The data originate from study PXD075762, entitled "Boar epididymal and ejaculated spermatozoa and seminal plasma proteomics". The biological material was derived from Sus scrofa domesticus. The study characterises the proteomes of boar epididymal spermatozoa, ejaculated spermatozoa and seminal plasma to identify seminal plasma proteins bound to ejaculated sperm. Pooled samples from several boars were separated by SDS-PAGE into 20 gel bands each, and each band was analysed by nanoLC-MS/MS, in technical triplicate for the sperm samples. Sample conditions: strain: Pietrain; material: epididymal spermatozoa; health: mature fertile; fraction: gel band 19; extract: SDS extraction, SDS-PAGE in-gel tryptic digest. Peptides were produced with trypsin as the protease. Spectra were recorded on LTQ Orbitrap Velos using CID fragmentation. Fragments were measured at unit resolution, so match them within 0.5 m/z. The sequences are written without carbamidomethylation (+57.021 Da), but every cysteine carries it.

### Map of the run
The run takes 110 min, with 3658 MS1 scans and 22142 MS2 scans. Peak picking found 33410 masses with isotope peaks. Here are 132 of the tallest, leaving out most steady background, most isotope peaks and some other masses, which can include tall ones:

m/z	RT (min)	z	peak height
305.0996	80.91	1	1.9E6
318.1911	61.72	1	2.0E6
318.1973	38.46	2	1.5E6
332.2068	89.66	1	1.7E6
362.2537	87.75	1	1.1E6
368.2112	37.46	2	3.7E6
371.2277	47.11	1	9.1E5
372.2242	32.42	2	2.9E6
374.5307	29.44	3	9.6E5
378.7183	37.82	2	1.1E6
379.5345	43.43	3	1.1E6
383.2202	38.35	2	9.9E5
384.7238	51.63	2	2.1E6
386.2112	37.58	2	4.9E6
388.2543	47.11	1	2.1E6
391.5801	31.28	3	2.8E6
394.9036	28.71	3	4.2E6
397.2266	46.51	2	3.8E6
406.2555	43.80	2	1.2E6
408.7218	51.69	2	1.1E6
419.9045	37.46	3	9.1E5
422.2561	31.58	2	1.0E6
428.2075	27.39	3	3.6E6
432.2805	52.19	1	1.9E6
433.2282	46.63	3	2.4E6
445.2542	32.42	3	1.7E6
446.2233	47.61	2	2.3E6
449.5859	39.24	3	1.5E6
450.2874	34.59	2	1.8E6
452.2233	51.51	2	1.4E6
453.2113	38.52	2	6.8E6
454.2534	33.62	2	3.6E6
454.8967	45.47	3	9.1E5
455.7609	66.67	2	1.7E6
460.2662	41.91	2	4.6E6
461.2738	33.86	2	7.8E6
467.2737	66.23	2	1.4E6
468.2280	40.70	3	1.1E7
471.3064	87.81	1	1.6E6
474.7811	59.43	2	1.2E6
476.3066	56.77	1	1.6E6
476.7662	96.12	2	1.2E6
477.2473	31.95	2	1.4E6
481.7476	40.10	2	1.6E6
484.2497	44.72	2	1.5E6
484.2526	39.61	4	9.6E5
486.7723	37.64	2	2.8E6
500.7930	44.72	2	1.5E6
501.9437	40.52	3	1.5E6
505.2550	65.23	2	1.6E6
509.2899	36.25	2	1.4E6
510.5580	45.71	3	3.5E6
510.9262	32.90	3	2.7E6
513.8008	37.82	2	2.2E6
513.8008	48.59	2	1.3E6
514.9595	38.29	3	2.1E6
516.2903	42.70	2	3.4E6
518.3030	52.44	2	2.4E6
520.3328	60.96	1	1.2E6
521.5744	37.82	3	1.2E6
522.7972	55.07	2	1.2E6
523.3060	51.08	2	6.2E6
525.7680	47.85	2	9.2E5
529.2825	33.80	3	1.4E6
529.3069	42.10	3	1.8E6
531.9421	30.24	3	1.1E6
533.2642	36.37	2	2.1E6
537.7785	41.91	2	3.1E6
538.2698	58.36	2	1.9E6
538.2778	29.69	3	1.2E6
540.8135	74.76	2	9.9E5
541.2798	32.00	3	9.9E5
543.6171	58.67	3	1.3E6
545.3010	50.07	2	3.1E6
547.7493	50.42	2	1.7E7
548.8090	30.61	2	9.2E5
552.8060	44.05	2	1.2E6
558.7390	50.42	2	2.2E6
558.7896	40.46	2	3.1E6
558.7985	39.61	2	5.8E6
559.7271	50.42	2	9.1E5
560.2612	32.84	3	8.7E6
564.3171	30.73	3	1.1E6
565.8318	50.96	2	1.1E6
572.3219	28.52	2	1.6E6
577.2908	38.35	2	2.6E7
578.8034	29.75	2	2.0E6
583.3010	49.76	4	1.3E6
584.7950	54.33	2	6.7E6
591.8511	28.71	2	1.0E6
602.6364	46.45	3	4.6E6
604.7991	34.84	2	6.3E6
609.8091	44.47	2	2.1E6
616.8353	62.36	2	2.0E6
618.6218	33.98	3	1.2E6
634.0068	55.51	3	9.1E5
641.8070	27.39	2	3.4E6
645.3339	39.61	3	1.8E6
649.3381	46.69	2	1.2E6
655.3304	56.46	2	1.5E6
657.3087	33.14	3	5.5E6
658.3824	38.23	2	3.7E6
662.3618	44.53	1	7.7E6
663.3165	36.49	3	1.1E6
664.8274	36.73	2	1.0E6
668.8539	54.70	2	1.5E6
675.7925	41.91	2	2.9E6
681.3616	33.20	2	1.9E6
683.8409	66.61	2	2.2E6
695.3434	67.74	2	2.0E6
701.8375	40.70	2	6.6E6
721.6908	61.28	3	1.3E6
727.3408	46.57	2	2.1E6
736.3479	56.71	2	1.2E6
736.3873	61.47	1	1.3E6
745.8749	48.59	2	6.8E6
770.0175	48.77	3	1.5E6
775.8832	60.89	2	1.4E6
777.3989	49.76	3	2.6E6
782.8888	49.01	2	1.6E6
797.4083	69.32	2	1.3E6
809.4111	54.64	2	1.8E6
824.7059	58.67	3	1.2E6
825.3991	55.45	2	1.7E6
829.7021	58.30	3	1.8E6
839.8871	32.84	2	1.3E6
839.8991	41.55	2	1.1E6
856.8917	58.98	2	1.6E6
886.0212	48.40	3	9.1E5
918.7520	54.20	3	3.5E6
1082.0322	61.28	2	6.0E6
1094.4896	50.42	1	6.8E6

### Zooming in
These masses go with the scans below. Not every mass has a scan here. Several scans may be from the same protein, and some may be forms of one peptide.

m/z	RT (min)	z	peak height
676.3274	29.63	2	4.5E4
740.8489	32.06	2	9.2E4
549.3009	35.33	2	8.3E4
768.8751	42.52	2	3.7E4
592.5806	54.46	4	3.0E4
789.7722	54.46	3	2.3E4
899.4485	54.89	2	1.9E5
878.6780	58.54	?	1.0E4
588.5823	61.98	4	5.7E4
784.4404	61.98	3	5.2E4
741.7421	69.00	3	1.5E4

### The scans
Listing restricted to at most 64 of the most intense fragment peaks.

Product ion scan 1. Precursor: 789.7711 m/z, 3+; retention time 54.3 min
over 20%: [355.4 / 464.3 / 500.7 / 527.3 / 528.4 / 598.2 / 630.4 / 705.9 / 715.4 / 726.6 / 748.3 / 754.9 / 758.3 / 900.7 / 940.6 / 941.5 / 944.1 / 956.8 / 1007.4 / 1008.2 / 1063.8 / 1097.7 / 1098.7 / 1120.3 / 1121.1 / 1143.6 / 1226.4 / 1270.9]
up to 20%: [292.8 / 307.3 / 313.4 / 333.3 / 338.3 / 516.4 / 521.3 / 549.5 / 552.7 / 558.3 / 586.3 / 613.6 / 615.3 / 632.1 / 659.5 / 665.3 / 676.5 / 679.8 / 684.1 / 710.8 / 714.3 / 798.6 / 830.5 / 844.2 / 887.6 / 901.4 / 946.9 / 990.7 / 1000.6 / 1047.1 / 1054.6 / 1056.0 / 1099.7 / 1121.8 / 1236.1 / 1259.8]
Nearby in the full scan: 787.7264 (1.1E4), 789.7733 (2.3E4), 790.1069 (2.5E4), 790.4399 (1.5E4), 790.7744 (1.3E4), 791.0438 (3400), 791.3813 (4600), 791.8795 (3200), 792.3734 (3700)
Possible identities:
1) KLITINQEW(ox)KPIEELQNVR 90%
Source protein: Normal mucosa of esophagus-specific gene 1 protein (A0A8D1GCT8)
Annotated peaks:
516.4 → y4
887.6 → y7 +EEL
1000.6 → y8 +I
1097.7 → y9 +P
549.5 → y9 2+
613.6 → y10 2+ +K
714.3 → y11 2+ +W(ox)
956.8 → y15 2+
1007.4 → y16 2+ +T
1063.8 → y17 2+ +I
1120.3 → y18 2+ +L
355.4 → b3 +KLI
940.6 → b8
1270.9 → b10 +W(ox)K
990.7 → b16 2+
338.3 → b3-NH3

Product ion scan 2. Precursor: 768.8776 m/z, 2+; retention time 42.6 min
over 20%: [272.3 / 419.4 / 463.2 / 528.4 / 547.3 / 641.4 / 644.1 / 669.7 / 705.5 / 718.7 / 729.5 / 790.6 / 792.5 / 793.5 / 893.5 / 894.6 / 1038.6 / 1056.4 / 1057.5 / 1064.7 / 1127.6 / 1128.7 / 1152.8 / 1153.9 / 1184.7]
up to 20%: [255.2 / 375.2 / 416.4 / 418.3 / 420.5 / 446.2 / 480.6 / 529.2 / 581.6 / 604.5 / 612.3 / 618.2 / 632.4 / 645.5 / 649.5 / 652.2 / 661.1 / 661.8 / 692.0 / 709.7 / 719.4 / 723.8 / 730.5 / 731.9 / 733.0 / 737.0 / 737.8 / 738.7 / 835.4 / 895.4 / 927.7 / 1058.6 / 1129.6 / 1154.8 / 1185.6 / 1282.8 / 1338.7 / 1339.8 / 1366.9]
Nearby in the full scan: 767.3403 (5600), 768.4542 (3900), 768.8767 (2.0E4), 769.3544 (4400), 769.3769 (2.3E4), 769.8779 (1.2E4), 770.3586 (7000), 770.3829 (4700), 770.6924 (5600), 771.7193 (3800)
Possible identities:
1) TPGPGAYTSSAQFPR 99%
Source protein: Uncharacterized protein C2orf61 homolog (A0A480ERX7)
Annotated peaks:
272.3 → y2 +PR
419.4 → y3 +F
547.3 → y4 +Q
705.5 → y6 +SA
792.5 → y7 +S
893.5 → y8 +T
1056.4 → y9 +Y
1127.6 → y10 +A
1184.7 → y11 +G
641.4 → y12 2+ +P
1338.7 → y13 +G
718.7 → y14 2+ +P
1038.6 → y9-H2O
463.2 → b6-H2O
420.5 → y3 13C
793.5 → y7 13C
894.6 → y8 13C
1057.5 → y9 13C
1128.7 → y10 13C
1185.6 → y11 13C

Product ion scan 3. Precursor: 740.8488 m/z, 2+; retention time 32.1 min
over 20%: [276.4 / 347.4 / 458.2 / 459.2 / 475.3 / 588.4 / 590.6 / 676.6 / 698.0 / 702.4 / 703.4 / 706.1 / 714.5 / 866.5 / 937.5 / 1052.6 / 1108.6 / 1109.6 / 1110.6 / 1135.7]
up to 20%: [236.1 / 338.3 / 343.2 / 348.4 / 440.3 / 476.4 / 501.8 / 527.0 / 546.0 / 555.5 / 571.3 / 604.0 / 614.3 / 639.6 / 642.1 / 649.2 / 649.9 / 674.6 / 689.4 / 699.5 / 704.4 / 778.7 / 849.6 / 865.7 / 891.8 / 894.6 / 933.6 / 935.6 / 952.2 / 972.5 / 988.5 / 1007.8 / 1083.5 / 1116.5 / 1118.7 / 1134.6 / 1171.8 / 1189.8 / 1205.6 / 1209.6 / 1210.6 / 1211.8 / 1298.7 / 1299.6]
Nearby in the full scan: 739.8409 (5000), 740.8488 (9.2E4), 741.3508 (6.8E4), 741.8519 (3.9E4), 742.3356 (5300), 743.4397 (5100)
Possible identities:
1) SPSTGDAYNLQAKE 99%
Source protein: Uncharacterized protein (A0A8D1H4Y1)
Annotated peaks:
276.4 → y2 +KE
347.4 → y3 +A
475.3 → y4 +Q
588.4 → y5 +L
702.4 → y6 +N
1108.6 → y10
1209.6 → y11 +T
1134.6 → b11
1205.6 → b12 +A
458.2 → y4-NH3
988.5 → b10-H2O
1116.5 → b11-H2O
1210.6 → y11 13C

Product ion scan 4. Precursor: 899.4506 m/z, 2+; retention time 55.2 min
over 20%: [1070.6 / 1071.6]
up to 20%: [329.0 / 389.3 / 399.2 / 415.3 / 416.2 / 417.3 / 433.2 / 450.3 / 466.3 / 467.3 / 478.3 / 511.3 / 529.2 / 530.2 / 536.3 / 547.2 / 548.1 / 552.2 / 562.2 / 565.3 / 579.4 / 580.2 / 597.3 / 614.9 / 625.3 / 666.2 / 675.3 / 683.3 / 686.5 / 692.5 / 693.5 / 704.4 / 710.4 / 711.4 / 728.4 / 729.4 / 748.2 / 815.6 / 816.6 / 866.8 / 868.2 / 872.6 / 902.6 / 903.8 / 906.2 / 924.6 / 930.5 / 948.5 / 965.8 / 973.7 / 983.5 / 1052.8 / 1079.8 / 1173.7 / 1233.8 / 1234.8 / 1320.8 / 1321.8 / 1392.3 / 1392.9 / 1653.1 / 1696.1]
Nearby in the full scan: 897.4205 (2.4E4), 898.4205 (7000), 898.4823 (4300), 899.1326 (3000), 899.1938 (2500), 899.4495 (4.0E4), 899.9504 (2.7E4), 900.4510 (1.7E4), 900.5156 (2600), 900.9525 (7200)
Possible identities:
1) ISNYSYPASPESIELK 90%
Source protein: ATP synthase F(0) complex subunit 8 (MT-ATP8, Q35914)
Annotated peaks:
389.3 → y3 +ELK
815.6 → y7
902.6 → y8 +S
973.7 → y9 +A
1070.6 → y10 +P
1233.8 → y11 +Y
1320.8 → y12 +S
478.3 → b4
565.3 → b5 +S
728.4 → b6 +Y
983.5 → b9 +PAS
547.2 → b5-H2O
710.4 → b6-H2O
450.3 → a4
729.4 → b6 13C
816.6 → y7 13C
1071.6 → y10 13C
1234.8 → y11 13C

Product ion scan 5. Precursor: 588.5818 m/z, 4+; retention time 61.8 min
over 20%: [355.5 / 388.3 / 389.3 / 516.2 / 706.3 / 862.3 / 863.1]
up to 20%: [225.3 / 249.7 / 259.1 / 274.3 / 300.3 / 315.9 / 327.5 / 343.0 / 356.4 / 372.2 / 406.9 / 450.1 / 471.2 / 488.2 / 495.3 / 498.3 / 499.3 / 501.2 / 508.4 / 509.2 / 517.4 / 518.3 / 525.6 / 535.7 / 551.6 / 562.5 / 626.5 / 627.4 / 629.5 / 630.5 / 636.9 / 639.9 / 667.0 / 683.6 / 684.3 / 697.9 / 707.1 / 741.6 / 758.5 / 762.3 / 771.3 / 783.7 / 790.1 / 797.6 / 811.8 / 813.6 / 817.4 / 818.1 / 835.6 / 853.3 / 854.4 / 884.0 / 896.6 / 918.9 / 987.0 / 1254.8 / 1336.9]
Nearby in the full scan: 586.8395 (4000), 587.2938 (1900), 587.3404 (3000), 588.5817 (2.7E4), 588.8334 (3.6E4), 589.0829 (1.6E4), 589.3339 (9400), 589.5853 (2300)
Against scan 1, this peptide measures about 15.99 Da lighter. Recurring here: that scan's b3 and y4. Shifted by that mass: scan 1's b10 to 1254.8.
Possible identities:
1) KLITINQEWKPIEELQNVR 99%
Source protein: Normal mucosa of esophagus-specific gene 1 protein (A0A8D1GCT8)
Annotated peaks:
274.3 → y2 +VR
388.3 → y3 +N
516.2 → y4 +Q
629.5 → y5 +L
758.5 → y6 +E
771.3 → y12 2+
355.5 → b3 +KLI
683.6 → b6 +TIN
811.8 → b7 +Q
1254.8 → b10 +EWK
797.6 → b13 2+ +PIE
862.3 → b14 2+ +E
918.9 → b15 2+ +L
499.3 → y4-NH3
225.3 → b2-NH3
853.3 → b14-H2O 2+
327.5 → a3
783.7 → a7
517.4 → y4 13C

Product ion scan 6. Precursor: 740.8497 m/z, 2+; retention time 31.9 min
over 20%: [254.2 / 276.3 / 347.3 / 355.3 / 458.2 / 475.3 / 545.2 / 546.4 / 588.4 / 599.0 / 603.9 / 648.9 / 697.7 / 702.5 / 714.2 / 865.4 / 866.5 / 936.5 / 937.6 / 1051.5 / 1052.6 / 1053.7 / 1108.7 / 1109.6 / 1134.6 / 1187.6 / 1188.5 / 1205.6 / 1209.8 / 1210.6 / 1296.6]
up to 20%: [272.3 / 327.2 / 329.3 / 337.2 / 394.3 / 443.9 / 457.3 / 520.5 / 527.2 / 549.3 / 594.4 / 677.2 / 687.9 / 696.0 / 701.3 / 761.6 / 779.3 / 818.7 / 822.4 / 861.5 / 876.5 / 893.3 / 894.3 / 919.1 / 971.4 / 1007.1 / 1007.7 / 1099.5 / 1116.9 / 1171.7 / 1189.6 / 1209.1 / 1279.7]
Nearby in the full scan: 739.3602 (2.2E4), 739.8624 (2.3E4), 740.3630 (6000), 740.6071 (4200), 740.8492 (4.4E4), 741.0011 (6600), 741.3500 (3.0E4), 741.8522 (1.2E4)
The same precursor as scan 3 and at about the same time. The peaks in common include that scan's b12, y2, y3, y4, y5, y6, y10 and y11.
Possible identities:
1) SPSTGDAYNLQAKE 99%
Source protein: Uncharacterized protein (A0A8D1H4Y1)
Annotated peaks:
276.3 → y2 +KE
347.3 → y3 +A
475.3 → y4 +Q
588.4 → y5 +L
702.5 → y6 +N
865.4 → y7 +Y
936.5 → y8 +A
1051.5 → y9 +D
1108.7 → y10 +G
1209.8 → y11 +T
1296.6 → y12 +S
648.9 → y12 2+
697.7 → y13 2+ +P
272.3 → b3 +SPS
545.2 → b6 +TGD
779.3 → b8 +AY
893.3 → b9 +N
1134.6 → b11 +LQ
1205.6 → b12 +A
329.3 → y3-H2O
457.3 → y4-H2O
1279.7 → y12-NH3
254.2 → b3-H2O
355.3 → b4-H2O
527.2 → b6-H2O
876.5 → b9-NH3
1187.6 → b12-H2O
866.5 → y7 13C
1109.6 → y10 13C
1210.6 → y11 13C

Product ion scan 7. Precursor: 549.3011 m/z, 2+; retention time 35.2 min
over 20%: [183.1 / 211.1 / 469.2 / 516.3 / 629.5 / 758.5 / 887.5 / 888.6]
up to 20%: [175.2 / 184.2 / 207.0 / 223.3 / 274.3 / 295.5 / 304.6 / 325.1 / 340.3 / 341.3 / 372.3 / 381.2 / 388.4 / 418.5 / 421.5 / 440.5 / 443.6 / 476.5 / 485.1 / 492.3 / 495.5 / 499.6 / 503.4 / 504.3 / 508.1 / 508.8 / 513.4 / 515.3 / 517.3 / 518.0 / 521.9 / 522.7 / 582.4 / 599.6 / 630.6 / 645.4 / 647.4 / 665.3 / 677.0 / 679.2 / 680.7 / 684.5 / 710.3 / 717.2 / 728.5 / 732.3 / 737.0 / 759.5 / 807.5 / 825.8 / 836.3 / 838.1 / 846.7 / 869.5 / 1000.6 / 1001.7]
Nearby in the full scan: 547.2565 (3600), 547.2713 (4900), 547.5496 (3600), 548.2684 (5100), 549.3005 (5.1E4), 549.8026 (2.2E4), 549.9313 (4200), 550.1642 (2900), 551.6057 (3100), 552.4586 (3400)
Relative to scan 5, this peptide measures about 1253.71 Da lighter. Shared peaks include scan 5's y2, y3, y4, y5 and y6.
Possible identities:
1) PIEELQNVR 99%
Source protein: Normal mucosa of esophagus-specific gene 1 protein (A0A8D1GCT8)
Annotated peaks:
175.2 → y1 +R
274.3 → y2 +V
388.4 → y3 +N
516.3 → y4 +Q
629.5 → y5 +L
758.5 → y6 +E
887.5 → y7 +E
1000.6 → y8 +I
211.1 → b2 +PI
340.3 → b3 +E
469.2 → b4 +E
582.4 → b5 +L
869.5 → y7-H2O
807.5 → b7-NH3
183.1 → a2
517.3 → y4 13C
630.6 → y5 13C
759.5 → y6 13C
888.6 → y7 13C
1001.7 → y8 13C

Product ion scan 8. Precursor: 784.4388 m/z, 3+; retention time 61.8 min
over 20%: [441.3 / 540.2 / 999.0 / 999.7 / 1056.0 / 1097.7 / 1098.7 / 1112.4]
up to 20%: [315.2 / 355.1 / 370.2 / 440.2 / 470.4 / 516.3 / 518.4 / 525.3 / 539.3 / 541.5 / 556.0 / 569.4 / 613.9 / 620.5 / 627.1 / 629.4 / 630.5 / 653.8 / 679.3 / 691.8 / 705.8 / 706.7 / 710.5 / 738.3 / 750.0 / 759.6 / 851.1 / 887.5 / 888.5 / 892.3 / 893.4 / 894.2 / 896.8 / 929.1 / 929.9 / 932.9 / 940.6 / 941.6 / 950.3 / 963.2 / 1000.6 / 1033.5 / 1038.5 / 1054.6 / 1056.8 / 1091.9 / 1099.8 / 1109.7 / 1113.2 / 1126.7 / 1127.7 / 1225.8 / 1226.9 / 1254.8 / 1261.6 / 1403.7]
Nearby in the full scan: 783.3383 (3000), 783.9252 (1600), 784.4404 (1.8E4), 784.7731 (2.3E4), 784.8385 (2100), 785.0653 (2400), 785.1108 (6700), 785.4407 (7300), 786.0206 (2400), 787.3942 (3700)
Same neutral mass as scan 5, at another charge and at about the same time. Shared peaks include scan 5's b10, y4 and y5.
Possible identities:
1) KLITINQEWKPIEELQNVR 99%
Source protein: Normal mucosa of esophagus-specific gene 1 protein (A0A8D1GCT8)
Annotated peaks:
516.3 → y4
629.4 → y5 +L
315.2 → y5 2+
887.5 → y7 +EE
1000.6 → y8 +I
1097.7 → y9 +P
1225.8 → y10 +K
999.0 → y16 2+
1056.0 → y17 2+ +I
1112.4 → y18 2+ +L
569.4 → b5
940.6 → b8 +NQE
1126.7 → b9 +W
1254.8 → b10 +K
370.2 → y3-H2O
1109.7 → b9-NH3
888.5 → y7 13C
1098.7 → y9 13C
1226.9 → y10 13C

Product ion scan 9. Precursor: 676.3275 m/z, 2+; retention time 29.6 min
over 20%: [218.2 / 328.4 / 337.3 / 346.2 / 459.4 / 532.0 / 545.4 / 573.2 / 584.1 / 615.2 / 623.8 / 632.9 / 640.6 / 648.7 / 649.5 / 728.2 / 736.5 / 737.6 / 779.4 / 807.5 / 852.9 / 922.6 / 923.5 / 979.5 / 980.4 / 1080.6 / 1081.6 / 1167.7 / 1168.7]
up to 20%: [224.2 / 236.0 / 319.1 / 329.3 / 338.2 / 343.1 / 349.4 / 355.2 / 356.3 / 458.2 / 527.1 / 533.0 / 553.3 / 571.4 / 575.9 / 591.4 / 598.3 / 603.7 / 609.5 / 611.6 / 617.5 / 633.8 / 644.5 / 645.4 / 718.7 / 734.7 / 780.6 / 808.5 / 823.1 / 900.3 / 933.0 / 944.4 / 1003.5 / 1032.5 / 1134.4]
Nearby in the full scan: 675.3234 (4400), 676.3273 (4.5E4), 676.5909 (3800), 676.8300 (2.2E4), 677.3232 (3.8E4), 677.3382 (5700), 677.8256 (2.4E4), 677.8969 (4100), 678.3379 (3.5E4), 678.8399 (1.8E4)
Against scan 3, the neutral mass is about 129.04 Da lighter. Moved by the same mass: that scan's y3 to 218.2 (y2 here), y4 to 346.2 (y3 here), y5 to 459.4 (y4 here), y6 to 573.2 (y5 here), y10 to 979.5 (y9 here).
Possible identities:
1) SPSTGDAYNLQAK 99%
Source protein: Uncharacterized protein (A0A8D1H4Y1)
Annotated peaks:
218.2 → y2 +AK
346.2 → y3 +Q
459.4 → y4 +L
573.2 → y5 +N
736.5 → y6 +Y
807.5 → y7 +A
922.6 → y8 +D
979.5 → y9 +G
1080.6 → y10 +T
1167.7 → y11 +S
632.9 → y12 2+ +P
545.4 → b6
779.4 → b8 +AY
355.2 → b4-H2O
598.3 → b7-H2O
737.6 → y6 13C
780.6 → b8 13C
808.5 → y7 13C
980.4 → y9 13C
1081.6 → y10 13C
1168.7 → y11 13C

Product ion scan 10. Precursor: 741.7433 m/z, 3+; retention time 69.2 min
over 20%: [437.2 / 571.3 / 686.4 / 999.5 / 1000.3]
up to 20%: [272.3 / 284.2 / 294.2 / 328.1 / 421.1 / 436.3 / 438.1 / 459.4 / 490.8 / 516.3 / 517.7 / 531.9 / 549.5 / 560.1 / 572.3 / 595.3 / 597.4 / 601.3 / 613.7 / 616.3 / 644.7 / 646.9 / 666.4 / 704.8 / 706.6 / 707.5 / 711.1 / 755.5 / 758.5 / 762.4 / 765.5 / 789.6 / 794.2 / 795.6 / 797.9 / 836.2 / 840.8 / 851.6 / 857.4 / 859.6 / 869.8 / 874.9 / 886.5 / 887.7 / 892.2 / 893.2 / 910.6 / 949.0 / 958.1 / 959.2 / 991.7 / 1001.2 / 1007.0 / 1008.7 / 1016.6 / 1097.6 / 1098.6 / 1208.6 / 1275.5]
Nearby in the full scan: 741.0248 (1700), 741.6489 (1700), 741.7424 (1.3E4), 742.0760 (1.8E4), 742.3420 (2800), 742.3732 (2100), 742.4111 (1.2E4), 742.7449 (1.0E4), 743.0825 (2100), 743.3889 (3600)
Compared with scan 8, this peptide measures about 128.09 Da lighter. Shared peaks include that scan's y4, y7 and y9.
Possible identities:
1) LITINQEWKPIEELQNVR 99%
Source protein: Normal mucosa of esophagus-specific gene 1 protein (A0A8D1GCT8)
Annotated peaks:
516.3 → y4
758.5 → y6 +EL
887.7 → y7 +E
1097.6 → y9 +PI
549.5 → y9 2+
613.7 → y10 2+ +K
706.6 → y11 2+ +W
892.2 → y14 2+ +NQE
595.3 → y14 3+
999.5 → y16 2+ +TI
328.1 → b3 +LIT
797.9 → b13 2+
795.6 → b7-NH3
666.4 → b6-NH3 or y16 3+
1098.6 → y9 13C

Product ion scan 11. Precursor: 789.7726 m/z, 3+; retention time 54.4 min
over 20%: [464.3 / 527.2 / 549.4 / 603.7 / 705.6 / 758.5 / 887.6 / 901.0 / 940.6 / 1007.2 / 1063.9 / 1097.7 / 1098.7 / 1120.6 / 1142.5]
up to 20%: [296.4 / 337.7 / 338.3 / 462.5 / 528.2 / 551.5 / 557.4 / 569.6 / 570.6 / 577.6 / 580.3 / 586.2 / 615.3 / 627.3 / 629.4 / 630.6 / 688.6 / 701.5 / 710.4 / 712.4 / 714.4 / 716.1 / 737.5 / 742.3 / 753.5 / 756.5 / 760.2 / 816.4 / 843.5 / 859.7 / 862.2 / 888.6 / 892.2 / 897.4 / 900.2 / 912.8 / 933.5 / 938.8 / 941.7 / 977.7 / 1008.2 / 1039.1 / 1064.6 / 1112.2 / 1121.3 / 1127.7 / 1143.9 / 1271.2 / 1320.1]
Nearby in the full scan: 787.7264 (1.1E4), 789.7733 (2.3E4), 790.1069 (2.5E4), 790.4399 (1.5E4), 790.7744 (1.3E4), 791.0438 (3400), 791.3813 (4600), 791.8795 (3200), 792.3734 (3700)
The same precursor as scan 1 and at about the same time. The peaks in common include scan 1's b8, y7, y9, y9 2+, y11 2+, y16 2+, y17 2+ and y18 2+.
Possible identities:
1) KLITINQEW(ox)KPIEELQNVR 90%
Source protein: Normal mucosa of esophagus-specific gene 1 protein (A0A8D1GCT8)
Annotated peaks:
629.4 → y5
758.5 → y6 +E
887.6 → y7 +E
1097.7 → y9 +PI
549.4 → y9 2+
714.4 → y11 2+ +W(ox)K
900.2 → y14 2+ +NQE
1007.2 → y16 2+ +TI
1063.9 → y17 2+ +I
1120.6 → y18 2+ +L
569.6 → b5
940.6 → b8 +NQE
705.6 → y11-H2O 2+
338.3 → b3-NH3
551.5 → b5-H2O
888.6 → y7 13C
941.7 → b8 13C
1098.7 → y9 13C

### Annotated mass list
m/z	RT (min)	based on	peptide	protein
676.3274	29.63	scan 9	SPSTGDAYNLQAK	Uncharacterized protein (A0A8D1H4Y1)
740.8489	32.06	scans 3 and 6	SPSTGDAYNLQAKE	Uncharacterized protein (A0A8D1H4Y1)
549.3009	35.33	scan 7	PIEELQNVR	Normal mucosa of esophagus-specific gene 1 protein (A0A8D1GCT8)
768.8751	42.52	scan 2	TPGPGAYTSSAQFPR	Uncharacterized protein C2orf61 homolog (A0A480ERX7)
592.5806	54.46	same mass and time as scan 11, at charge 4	KLITINQEW(ox)KPIEELQNVR	Normal mucosa of esophagus-specific gene 1 protein (A0A8D1GCT8)
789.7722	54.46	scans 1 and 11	KLITINQEW(ox)KPIEELQNVR	Normal mucosa of esophagus-specific gene 1 protein (A0A8D1GCT8)
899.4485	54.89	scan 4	ISNYSYPASPESIELK	MT-ATP8
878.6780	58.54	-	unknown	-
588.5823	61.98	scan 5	KLITINQEWKPIEELQNVR	Normal mucosa of esophagus-specific gene 1 protein (A0A8D1GCT8)
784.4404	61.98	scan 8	KLITINQEWKPIEELQNVR	Normal mucosa of esophagus-specific gene 1 protein (A0A8D1GCT8)
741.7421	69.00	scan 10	LITINQEWKPIEELQNVR	Normal mucosa of esophagus-specific gene 1 protein (A0A8D1GCT8)

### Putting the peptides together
- Scans 1, 5, 7, 8, 10 and 11: 3 peptides of Normal mucosa of esophagus-specific gene 1 protein (A0A8D1GCT8). These scans cover residues 105-123 of its 127 residues.
- Scans 3, 6 and 9: 2 peptides of Uncharacterized protein (A0A8D1H4Y1). These scans cover residues 123-136 of its 136 residues.